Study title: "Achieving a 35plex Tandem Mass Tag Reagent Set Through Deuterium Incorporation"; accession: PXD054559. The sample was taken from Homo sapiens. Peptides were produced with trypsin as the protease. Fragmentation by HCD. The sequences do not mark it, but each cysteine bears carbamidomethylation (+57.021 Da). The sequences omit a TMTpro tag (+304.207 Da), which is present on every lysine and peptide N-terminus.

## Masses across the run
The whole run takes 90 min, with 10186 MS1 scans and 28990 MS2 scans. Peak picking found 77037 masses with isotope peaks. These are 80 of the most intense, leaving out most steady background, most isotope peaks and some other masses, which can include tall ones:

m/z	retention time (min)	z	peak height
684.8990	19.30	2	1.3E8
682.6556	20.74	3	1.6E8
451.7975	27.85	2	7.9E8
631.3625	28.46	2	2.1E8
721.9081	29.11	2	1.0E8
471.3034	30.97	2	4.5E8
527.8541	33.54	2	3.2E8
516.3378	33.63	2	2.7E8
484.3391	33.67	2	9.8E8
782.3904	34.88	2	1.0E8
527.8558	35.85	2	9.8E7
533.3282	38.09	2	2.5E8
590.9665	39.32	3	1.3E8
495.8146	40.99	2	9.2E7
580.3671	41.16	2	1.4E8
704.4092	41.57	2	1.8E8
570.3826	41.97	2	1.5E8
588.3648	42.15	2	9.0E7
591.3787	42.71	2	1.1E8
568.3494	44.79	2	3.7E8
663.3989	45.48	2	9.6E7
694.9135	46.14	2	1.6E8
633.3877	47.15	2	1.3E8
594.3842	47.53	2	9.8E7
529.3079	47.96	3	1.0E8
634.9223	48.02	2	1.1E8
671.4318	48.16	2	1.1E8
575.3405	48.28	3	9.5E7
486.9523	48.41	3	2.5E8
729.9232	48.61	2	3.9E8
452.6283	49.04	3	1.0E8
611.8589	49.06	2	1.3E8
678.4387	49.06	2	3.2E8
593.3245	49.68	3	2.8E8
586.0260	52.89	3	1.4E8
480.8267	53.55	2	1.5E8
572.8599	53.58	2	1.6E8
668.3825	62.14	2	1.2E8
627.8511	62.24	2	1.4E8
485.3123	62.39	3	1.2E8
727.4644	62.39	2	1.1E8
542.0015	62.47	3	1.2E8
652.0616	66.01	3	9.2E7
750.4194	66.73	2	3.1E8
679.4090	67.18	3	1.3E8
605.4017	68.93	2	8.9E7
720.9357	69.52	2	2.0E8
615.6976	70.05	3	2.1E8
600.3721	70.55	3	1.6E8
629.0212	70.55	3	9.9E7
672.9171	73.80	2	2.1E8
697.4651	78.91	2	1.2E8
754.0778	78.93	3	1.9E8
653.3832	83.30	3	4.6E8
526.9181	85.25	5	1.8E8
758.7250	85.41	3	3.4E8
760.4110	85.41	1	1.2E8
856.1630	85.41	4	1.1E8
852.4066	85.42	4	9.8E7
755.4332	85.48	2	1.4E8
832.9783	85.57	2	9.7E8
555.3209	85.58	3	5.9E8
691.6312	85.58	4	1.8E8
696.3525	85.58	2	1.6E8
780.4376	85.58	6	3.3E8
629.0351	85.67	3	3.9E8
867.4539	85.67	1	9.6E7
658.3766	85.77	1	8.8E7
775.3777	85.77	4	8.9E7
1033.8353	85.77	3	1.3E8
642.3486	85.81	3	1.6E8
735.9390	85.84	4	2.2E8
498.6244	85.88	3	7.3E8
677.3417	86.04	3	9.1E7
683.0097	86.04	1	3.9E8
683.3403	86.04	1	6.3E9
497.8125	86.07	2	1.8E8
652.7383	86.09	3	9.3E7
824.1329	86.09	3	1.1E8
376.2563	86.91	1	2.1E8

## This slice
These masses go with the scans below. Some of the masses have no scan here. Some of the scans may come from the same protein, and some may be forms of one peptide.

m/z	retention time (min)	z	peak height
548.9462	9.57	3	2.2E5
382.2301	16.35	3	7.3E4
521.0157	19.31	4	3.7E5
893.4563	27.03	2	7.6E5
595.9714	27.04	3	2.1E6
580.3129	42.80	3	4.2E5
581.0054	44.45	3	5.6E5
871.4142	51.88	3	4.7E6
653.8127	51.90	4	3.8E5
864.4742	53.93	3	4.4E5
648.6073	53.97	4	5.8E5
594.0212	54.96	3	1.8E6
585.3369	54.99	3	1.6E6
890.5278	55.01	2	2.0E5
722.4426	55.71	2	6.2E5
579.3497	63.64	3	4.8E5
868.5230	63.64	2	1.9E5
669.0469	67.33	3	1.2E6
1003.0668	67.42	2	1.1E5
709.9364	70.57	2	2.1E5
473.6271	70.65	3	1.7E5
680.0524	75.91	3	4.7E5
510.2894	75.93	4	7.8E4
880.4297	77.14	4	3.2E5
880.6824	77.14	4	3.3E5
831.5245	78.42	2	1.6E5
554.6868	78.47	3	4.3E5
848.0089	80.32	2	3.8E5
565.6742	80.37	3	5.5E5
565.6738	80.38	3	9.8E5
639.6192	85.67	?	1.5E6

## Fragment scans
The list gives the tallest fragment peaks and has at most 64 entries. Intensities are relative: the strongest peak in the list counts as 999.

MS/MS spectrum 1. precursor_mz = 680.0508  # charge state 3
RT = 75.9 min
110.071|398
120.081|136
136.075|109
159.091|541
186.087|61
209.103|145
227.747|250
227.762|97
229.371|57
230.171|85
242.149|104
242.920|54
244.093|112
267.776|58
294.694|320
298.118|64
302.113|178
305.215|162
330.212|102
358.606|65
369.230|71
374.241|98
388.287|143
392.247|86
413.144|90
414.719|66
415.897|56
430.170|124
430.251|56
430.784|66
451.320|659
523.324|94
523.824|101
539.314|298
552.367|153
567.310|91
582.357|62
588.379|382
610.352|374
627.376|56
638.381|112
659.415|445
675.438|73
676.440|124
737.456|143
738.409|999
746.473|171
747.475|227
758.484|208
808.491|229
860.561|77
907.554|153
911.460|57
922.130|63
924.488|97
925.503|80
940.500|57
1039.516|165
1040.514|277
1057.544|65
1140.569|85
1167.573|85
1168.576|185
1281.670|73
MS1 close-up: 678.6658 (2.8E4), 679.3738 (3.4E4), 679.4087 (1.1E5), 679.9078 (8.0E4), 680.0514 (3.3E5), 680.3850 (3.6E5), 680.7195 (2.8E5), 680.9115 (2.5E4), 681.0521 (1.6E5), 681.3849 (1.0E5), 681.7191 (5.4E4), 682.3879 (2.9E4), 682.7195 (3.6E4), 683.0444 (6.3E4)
Peak annotations:
y1 +K: 451.320
y2 +H: 588.379
y2^2: 294.694
y3 +A: 659.415
y3^2: 330.212
y4 +V: 758.484
b1 +S: 392.247
b2 +F: 539.314
b3 +A: 610.352
b4 +Q: 738.409
b5 +W: 924.488
b6 +D: 1039.516
b7 +Q: 1167.573
a3: 582.357
internal AH: 209.103
internal QL: 242.149
internal DQ: 244.093
internal WD: 302.113
internal QWD: 430.170
immonium H: 110.071
immonium F: 120.081
immonium W: 159.091
whole tag: 305.215
Putative IDs:
* SFAQWDQLVAHK | 99%

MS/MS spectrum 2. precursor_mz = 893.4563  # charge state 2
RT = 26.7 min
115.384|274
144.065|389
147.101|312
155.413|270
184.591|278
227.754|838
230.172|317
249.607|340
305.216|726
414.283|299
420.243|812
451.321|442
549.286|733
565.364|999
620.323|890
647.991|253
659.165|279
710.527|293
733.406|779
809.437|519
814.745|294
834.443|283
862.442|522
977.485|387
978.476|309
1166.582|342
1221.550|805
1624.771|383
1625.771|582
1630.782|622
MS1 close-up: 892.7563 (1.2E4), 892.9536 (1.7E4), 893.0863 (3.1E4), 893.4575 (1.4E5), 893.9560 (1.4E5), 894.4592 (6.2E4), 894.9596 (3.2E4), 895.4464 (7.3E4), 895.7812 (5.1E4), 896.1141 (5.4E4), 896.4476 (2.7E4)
Peak annotations:
y1 +K: 451.321
y2 +N: 565.364
y4 +ED: 809.437
y7 +LED: 1166.582
b1 +D: 420.243
b2 +E: 549.286
b3 +A: 620.323
b4 +L: 733.406
b5 +E: 862.442
b6 +D: 977.485
b8 +ED: 1221.550
whole tag: 305.216
Putative IDs:
* DEALEDEDNK | 99%

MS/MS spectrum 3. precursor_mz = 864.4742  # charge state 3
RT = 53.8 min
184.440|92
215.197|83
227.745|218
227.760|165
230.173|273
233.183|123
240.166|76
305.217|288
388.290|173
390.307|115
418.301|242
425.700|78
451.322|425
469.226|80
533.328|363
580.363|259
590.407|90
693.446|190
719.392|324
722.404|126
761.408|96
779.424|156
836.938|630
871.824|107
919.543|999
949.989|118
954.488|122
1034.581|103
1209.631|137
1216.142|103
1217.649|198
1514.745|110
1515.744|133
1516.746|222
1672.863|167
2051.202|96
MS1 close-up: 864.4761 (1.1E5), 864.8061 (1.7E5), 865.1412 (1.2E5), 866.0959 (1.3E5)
Peak annotations:
y1 +K: 451.322
y2 +E: 580.363
y3 +L: 693.446
y5 +PE: 919.543
y6 +D: 1034.581
b1 +L: 418.301
b2 +D: 533.328
b4 +AD: 719.392
b7^2 +KYE: 722.404
b8^2 +N: 779.424
b9 +D: 1672.863
b9^2: 836.938
b11^2 +PE: 949.989
a1: 390.307
whole tag: 305.217
Putative IDs:
* LDADKYENDPELEK | 99%

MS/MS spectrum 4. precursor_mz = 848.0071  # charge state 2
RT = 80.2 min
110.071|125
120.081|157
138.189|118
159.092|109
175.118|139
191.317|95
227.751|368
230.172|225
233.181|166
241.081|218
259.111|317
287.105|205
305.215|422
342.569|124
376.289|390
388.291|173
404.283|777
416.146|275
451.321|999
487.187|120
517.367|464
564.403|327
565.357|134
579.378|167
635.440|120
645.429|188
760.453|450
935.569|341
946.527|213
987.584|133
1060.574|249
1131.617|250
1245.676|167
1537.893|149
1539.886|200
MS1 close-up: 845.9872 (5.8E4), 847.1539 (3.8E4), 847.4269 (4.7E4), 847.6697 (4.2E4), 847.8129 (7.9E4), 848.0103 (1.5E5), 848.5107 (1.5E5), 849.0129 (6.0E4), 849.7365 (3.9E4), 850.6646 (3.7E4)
Peak annotations:
y1 +K: 451.321
y2 +L: 564.403
y3 +A: 635.440
y5 +WN: 935.569
b1 +V: 404.283
b2 +L: 517.367
b3 +Q: 645.429
b4 +D: 760.453
b5 +W: 946.527
b6 +N: 1060.574
b7 +A: 1131.617
a1: 376.289
immonium W: 159.092
whole tag: 305.215
Putative IDs:
* VLQDWNALK | 99%

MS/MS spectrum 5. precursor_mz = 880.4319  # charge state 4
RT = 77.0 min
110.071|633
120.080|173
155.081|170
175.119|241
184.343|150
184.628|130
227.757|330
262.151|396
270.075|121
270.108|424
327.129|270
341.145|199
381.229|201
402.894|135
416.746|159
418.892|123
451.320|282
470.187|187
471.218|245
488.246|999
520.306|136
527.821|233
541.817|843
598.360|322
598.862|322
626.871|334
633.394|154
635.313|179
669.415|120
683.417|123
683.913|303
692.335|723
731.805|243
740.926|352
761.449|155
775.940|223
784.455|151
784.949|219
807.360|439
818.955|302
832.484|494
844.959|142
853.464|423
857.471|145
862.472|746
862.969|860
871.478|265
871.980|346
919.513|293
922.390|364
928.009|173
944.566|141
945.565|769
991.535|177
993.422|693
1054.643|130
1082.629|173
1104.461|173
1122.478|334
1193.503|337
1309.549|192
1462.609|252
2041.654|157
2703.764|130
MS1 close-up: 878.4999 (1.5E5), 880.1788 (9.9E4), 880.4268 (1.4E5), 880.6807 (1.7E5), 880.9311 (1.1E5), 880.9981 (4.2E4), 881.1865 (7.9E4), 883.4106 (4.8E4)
Peak annotations:
y1 +R: 175.119
y2 +S: 262.151
y4 +PE: 488.246
y5 +F: 635.313
y6 +G: 692.335
y7 +D: 807.360
y8 +D: 922.390
y9 +A: 993.422
y10 +E: 1122.478
y11 +A: 1193.503
y14 +PGD: 1462.609
y14^2: 731.805
b2 +SQ: 520.306
b3 +L: 633.394
b4 +Q: 761.449
b5 +A: 832.484
b6 +L: 945.565
b7 +H: 1082.629
b7^2: 541.817
b8^2 +I: 598.360
b9^2 +G: 626.871
b10^2 +L: 683.417
b11^2 +D: 740.926
b14^2 +SSS: 871.478
b15^2 +I: 928.009
y4-17: 471.218
y10-18: 1104.461
b13-18^2: 818.955
b14-18^2: 862.472
b14-17^2: 862.969
b15-17^2: 919.513
b17-17^2: 991.535
internal GP: 155.081
internal PGD: 270.108
internal GPGD: 327.129
internal PGDA: 341.145
internal PGDAE: 470.187
immonium H: 110.071
immonium F: 120.080
b8^2 isotope: 598.862
b10^2 isotope: 683.913
b14^2 isotope: 871.980
Putative IDs:
* SQLQALHIGLDSSSIGSGPGDAEADDGFPESR selected as M+1 | 99%

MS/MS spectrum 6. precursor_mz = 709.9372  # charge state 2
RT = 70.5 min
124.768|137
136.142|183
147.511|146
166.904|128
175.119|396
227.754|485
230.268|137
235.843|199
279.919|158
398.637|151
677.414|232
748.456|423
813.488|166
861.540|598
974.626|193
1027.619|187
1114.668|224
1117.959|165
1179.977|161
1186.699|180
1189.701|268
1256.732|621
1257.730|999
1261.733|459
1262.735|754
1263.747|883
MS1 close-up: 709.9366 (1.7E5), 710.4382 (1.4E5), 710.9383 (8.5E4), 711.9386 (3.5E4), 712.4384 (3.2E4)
Peak annotations:
y1 +R: 175.119
y8: 813.488
y10 +TL: 1027.619
b4: 677.414
b5 +A: 748.456
b6 +L: 861.540
b7 +I: 974.626
Putative IDs:
* STLAALIAAQR | 99%

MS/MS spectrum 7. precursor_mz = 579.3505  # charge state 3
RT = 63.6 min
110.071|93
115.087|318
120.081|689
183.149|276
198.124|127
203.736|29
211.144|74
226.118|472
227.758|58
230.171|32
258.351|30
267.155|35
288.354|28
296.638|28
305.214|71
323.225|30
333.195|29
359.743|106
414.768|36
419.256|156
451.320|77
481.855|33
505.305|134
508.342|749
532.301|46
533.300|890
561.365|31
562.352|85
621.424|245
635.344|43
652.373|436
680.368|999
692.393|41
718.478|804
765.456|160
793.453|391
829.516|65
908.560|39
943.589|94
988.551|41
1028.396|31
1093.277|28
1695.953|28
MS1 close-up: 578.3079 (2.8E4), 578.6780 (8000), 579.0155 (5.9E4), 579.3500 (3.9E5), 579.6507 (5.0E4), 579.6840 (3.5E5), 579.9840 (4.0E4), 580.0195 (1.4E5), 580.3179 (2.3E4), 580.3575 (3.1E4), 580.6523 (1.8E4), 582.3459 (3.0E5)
Peak annotations:
y1 +K: 451.320
y2 +G: 508.342
y3 +I: 621.424
y4 +P: 718.478
y4^2: 359.743
y6 +PQ: 943.589
b1 +N: 419.256
b2 +N: 533.300
b3 +F: 680.368
b4 +I: 793.453
y5-17: 829.516
a2: 505.305
a3: 652.373
a4: 765.456
internal IP-28: 183.149
internal PQ-28: 198.124
internal IP: 211.144
internal PQ: 226.118
immonium F: 120.081
whole tag: 305.214
Putative IDs:
* NNFIPQPIGK | 99%

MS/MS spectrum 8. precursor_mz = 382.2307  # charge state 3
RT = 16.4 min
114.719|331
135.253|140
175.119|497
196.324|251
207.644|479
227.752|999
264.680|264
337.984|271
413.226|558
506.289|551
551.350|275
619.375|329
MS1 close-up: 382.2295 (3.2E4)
Peak annotations:
y1 +R: 175.119
y3 +TH: 413.226
b2 +SN: 506.289
b3 +L: 619.375
Putative IDs:
* SNLITHR | 95%

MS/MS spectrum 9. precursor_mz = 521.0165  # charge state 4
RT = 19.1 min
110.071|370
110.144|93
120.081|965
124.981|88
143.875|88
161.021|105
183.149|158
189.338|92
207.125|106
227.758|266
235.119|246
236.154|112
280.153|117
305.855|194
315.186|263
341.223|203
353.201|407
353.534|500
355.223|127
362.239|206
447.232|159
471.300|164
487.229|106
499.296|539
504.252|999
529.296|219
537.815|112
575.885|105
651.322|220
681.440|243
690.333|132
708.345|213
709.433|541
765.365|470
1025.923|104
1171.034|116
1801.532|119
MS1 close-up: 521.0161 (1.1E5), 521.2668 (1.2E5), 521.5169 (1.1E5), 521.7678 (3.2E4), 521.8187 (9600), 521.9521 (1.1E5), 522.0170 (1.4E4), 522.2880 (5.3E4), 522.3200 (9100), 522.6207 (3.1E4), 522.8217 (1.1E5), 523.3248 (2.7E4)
Peak annotations:
y4: 447.232
y5 +G: 504.252
y6 +F: 651.322
y7 +G: 708.345
y8 +G: 765.365
b1 +G: 362.239
b2 +H: 499.296
b4 +PI: 709.433
b4^2: 355.223
b6^3 +PH: 315.186
b8^2 +GG: 529.296
b8^3: 353.201
y5-17: 487.229
y7-18: 690.333
a2: 471.300
a4: 681.440
internal HP-28: 207.125
internal HP: 235.119
immonium H: 110.071
immonium F: 120.081
b8^3 isotope: 353.534
Putative IDs:
* GHPIPHGGMQGGFGGQSR | 99%

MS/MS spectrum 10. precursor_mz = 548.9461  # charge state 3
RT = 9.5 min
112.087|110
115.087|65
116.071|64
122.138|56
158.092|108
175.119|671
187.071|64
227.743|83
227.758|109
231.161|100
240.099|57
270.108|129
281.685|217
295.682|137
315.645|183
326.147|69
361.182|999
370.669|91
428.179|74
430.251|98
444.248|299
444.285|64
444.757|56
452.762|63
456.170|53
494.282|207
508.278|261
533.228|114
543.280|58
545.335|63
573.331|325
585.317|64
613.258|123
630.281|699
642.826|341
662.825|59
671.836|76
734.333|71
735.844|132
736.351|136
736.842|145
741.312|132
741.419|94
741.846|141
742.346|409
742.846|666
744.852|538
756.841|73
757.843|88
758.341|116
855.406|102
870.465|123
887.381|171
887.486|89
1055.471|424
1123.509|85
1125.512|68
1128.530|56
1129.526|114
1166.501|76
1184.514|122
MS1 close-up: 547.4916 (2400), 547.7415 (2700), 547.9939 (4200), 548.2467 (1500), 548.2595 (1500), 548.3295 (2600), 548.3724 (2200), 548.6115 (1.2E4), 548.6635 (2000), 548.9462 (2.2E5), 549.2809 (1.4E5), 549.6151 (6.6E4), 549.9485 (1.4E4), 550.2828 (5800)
Peak annotations:
y1 +R: 175.119
y3 +GE: 361.182
y5 +GD: 533.228
y6 +P: 630.281
y6^2: 315.645
y7 +Q: 758.341
y8 +E: 887.381
y10 +PA: 1055.471
y11 +E: 1184.514
b1^2 +R: 231.161
b2^2 +E: 295.682
b5 +PAE: 887.486
b5^2: 444.248
b6^2 +Q: 508.278
b8^2 +PG: 585.317
b9^2 +D: 642.826
y1-17: 158.092
y6-17: 613.258
y7-17: 741.312
y7-18^2: 370.669
y11-18: 1166.501
b2-17: 573.331
b4-17: 741.419
b5-17: 870.465
b10-17^2: 662.825
internal GE: 187.071
internal PGD: 270.108
internal PGDGE: 456.170
immonium R-17: 112.087
Putative IDs:
* REPAEQPGDGER | 99%

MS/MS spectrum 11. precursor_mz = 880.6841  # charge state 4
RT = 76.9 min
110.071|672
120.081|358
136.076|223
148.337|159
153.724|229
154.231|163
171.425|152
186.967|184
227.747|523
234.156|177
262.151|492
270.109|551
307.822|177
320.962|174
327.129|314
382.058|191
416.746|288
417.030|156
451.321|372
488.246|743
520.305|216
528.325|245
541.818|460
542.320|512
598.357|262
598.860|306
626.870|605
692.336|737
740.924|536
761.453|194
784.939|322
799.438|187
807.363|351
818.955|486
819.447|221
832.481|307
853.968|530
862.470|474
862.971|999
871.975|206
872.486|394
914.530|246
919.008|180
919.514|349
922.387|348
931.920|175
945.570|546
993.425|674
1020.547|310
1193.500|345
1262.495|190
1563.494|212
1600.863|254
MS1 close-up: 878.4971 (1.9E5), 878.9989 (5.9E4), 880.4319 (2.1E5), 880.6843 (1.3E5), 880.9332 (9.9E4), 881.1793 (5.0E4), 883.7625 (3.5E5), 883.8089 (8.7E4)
Peak annotations:
y2 +SR: 262.151
y4 +PE: 488.246
y6 +GF: 692.336
y7 +D: 807.363
y8 +D: 922.387
y9 +A: 993.425
y11 +AE: 1193.500
b2 +SQ: 520.305
b4 +LQ: 761.453
b5 +A: 832.481
b6 +L: 945.570
b7^2 +H: 541.818
b8^2 +I: 598.357
b9^2 +G: 626.870
b11^2 +LD: 740.924
b13-18^2: 818.955
b13-17^2: 819.447
b14-18^2: 862.470
b15-18^2: 919.008
internal PGD: 270.109
internal GPGD: 327.129
immonium H: 110.071
immonium F: 120.081
b7^2 isotope: 542.320
b8^2 isotope: 598.860
b14-18^2 isotope: 862.971
b15-18^2 isotope: 919.514
Putative IDs:
* SQLQALHIGLDSSSIGSGPGDAEADDGFPESR selected as M+2 | 90%

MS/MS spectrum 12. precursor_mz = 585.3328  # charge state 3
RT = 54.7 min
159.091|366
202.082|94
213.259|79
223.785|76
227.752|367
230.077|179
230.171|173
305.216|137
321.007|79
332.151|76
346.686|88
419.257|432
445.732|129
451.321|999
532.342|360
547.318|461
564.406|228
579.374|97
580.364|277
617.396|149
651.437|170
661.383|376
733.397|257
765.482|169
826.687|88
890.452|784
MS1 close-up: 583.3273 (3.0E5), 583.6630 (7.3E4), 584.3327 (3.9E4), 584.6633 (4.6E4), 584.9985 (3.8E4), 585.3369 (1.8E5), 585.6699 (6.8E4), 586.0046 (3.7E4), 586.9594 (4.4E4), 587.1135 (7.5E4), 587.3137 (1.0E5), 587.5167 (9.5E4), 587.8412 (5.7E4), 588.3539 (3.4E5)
Peak annotations:
y1 +K: 451.321
y2 +L: 564.406
y3 +S: 651.437
y4 +N: 765.482
y7^2 +NDV: 547.318
b1 +N: 419.257
b2 +L: 532.342
b3 +E: 661.383
b5 +ND: 890.452
internal NS: 202.082
internal ND: 230.077
whole tag: 305.216
Putative IDs:
* NLENDVNSLK | 90%

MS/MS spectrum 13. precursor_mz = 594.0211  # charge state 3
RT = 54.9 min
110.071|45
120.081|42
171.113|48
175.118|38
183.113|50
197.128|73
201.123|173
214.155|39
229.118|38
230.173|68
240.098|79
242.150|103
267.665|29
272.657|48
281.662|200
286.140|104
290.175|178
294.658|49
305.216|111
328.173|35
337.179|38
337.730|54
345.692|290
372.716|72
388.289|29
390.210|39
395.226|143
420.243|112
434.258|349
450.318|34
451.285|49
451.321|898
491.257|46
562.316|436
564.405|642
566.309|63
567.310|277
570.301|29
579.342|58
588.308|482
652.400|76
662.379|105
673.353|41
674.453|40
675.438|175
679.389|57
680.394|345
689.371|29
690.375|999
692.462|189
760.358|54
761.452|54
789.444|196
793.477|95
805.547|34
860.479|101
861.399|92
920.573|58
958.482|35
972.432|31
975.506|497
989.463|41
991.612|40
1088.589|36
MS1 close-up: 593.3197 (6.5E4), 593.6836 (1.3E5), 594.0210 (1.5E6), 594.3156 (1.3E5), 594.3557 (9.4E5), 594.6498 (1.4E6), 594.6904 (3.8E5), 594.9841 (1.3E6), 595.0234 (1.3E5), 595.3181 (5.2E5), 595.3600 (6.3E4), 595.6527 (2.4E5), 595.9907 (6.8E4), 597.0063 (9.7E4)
Peak annotations:
y1 +K: 451.321
y2 +L: 564.405
y3 +Q: 692.462
y4 +L: 805.547
y5 +D: 920.573
y6 +A: 991.612
b1 +E: 434.258
b2 +Q: 562.316
b3 +Q: 690.375
b4 +V: 789.444
b5 +A: 860.479
b6 +D: 975.506
b7 +L: 1088.589
y3-18: 674.453
y3-17: 675.438
b3-17: 673.353
b6-17: 958.482
a3: 662.379
a4: 761.452
internal VA: 171.113
internal DL-28: 201.123
internal LQ-28: 214.155
internal DL: 229.118
internal LQ: 242.150
internal VAD: 286.140
whole tag: 305.216
Putative IDs:
* EQQVADLQLK | 99%

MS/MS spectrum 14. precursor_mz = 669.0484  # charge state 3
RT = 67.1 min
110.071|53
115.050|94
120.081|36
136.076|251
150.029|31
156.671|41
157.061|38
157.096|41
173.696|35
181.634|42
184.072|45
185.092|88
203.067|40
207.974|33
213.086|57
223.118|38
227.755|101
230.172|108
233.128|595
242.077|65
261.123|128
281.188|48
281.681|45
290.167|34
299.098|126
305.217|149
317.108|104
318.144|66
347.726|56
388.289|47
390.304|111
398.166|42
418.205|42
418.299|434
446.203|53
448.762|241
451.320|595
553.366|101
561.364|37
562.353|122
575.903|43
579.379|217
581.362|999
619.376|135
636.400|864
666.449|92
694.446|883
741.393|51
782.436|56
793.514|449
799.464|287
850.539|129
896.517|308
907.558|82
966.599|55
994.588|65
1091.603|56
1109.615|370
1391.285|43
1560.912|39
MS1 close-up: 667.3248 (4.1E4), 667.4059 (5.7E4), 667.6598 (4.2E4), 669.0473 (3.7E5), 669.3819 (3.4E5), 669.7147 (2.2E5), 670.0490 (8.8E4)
Peak annotations:
y1 +K: 451.320
y2 +Q: 579.379
y3 +G: 636.400
y4 +Y: 799.464
y5 +P: 896.517
y5^2: 448.762
b1 +L: 418.299
b2 +Y: 581.362
b3 +I: 694.446
b4 +V: 793.514
b5 +G: 850.539
b6 +G: 907.558
b7 +S: 994.588
b8 +D: 1109.615
y2-18: 561.364
y2-17: 562.353
y2-17^2: 281.681
y3-17: 619.376
y4-17: 782.436
b8-18: 1091.603
a1: 390.304
a2: 553.366
a3: 666.449
a7: 966.599
internal GG: 115.050
internal VG: 157.096
internal DP-28: 185.092
internal SD: 203.067
internal DP: 213.086
internal PY-28: 233.128
internal PY: 261.123
internal GGSD: 317.108
internal PYG: 318.144
internal PYGQ: 446.203
immonium Y: 136.076
whole tag: 305.217
Putative IDs:
* LYIVGGSDPYGQK | 99%

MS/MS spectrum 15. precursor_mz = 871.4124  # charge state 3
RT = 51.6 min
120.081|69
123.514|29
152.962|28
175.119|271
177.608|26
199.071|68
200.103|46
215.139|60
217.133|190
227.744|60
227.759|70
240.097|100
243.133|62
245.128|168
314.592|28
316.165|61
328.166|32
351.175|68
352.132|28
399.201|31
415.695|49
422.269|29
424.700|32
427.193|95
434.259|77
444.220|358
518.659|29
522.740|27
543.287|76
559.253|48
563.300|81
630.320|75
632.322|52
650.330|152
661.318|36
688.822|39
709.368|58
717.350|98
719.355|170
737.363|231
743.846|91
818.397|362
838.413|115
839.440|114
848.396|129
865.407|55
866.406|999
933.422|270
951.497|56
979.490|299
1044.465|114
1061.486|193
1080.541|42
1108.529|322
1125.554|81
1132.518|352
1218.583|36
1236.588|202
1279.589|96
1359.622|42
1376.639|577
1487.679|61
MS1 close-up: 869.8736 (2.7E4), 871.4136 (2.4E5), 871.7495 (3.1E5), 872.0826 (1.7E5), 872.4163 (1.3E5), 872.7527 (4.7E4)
Peak annotations:
y1 +R: 175.119
y4 +GPD: 444.220
y5 +V: 543.287
y6 +S: 630.320
y7 +S: 717.350
y8 +T: 818.397
y9 +D: 933.422
y10 +Q: 1061.486
y11 +A: 1132.518
y12 +F: 1279.589
y13 +P: 1376.639
y13^2: 688.822
b1 +E: 434.259
b2 +E: 563.300
b3 +S: 650.330
b4 +S: 737.363
b5 +E: 866.406
b6 +L: 979.490
b7 +E: 1108.529
b8 +Q: 1236.588
y4-17: 427.193
y10-17: 1044.465
y13-17: 1359.622
y14-17: 1487.679
y14-18^2: 743.846
b3-18: 632.322
b4-18: 719.355
b5-18: 848.396
b8-18: 1218.583
a4: 709.368
a5: 838.413
a6: 951.497
a7: 1080.541
parent-18^3: 865.407
internal AQ: 200.103
internal EL-28: 215.139
internal PF-28: 217.133
internal EL: 243.133
internal PF: 245.128
internal PFA: 316.165
internal PFAQD: 559.253
immonium F: 120.081
Putative IDs:
* EESSELEQPFAQDTSSVGPDR | 99%

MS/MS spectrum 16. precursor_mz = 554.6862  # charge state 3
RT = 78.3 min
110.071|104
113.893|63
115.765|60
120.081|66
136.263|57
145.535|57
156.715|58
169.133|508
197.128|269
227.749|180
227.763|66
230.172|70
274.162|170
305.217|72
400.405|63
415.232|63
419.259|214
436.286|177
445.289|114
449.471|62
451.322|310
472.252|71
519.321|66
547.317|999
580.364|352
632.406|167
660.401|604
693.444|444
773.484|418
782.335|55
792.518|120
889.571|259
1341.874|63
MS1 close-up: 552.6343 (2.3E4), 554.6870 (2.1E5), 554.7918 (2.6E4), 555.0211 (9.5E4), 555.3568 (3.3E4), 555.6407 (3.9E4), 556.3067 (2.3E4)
Peak annotations:
y1 +K: 451.322
y2 +E: 580.364
y3 +L: 693.444
y4 +V: 792.518
y5 +P: 889.571
y5^2: 445.289
b1 +N: 419.259
b2 +Q: 547.317
b3 +L: 660.401
b4 +L: 773.484
y5-18^2: 436.286
a2: 519.321
a3: 632.406
internal PV-28: 169.133
internal PV: 197.128
whole tag: 305.217
Putative IDs:
* NQLLPVLEK | 99%

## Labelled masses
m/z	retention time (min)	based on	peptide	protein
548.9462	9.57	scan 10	REPAEQPGDGER	SAFB (or a close relative)
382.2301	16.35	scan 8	SNLITHR	REPIN1
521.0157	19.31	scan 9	GHPIPHGGMQGGFGGQSR	SAFB
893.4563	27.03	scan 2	DEALEDEDNK	EIF2S2
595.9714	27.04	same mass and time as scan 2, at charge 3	DEALEDEDNK	EIF2S2
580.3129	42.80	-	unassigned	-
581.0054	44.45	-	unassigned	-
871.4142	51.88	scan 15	EESSELEQPFAQDTSSVGPDR	SAFB (or a close relative)
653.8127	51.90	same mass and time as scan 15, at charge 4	EESSELEQPFAQDTSSVGPDR	SAFB (or a close relative)
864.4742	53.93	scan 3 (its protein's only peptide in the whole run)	LDADKYENDPELEK	ADI1 (rests on one peptide)
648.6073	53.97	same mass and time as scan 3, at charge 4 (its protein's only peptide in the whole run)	LDADKYENDPELEK	ADI1 (rests on one peptide)
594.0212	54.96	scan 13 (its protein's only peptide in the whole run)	EQQVADLQLK	EEA1 (rests on one peptide)
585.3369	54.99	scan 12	NLENDVNSLK	ROCK2
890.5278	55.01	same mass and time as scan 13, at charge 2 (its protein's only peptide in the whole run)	EQQVADLQLK	EEA1 (rests on one peptide)
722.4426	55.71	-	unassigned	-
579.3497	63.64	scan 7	NNFIPQPIGK	UBR5
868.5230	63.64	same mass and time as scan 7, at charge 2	NNFIPQPIGK	UBR5
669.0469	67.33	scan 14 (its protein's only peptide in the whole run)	LYIVGGSDPYGQK	IVNS1ABP (rests on one peptide)
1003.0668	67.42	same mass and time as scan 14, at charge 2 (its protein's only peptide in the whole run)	LYIVGGSDPYGQK	IVNS1ABP (rests on one peptide)
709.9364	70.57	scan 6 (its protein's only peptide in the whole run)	STLAALIAAQR	RAVER2 (rests on one peptide)
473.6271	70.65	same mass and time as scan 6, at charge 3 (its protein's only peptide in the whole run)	STLAALIAAQR	RAVER2 (rests on one peptide)
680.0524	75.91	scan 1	SFAQWDQLVAHK	REPIN1
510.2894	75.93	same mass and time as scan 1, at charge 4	SFAQWDQLVAHK	REPIN1
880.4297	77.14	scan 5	SQLQALHIGLDSSSIGSGPGDAEADDGFPESR selected as M+1	ROCK2
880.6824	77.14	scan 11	SQLQALHIGLDSSSIGSGPGDAEADDGFPESR selected as M+2	ROCK2
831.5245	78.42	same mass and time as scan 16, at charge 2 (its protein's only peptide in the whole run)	NQLLPVLEK	ALKBH8 (rests on one peptide)
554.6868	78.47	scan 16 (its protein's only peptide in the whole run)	NQLLPVLEK	ALKBH8 (rests on one peptide)
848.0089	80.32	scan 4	VLQDWNALK	UBR5
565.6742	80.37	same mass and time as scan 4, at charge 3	VLQDWNALK	UBR5
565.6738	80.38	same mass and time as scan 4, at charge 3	VLQDWNALK	UBR5
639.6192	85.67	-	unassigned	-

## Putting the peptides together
- Scans 1 and 8: 2 peptides of DNA-binding protein REPIN1 (REPIN1, Q9BWE0). These scans cover residues 185-196 and 528-534 of its 567 residues.
- Scans 4 and 7: 2 peptides of E3 ubiquitin-protein ligase UBR5 (UBR5, O95071). These scans cover residues 1332-1340 and 1450-1459 of its 2799 residues.
- Scans 5, 11 and 12: 2 peptides of Rho-associated protein kinase 2 (ROCK2, O75116). These scans cover residues 528-537 and 1121-1152 of its 1388 residues.
- Scans 9, 10 and 15: 3 peptides of Scaffold attachment factor B1 (SAFB, Q15424). These scans cover residues 232-252, 295-306 and 885-902 of its 915 residues. 2 of the peptides could also come from a close relative.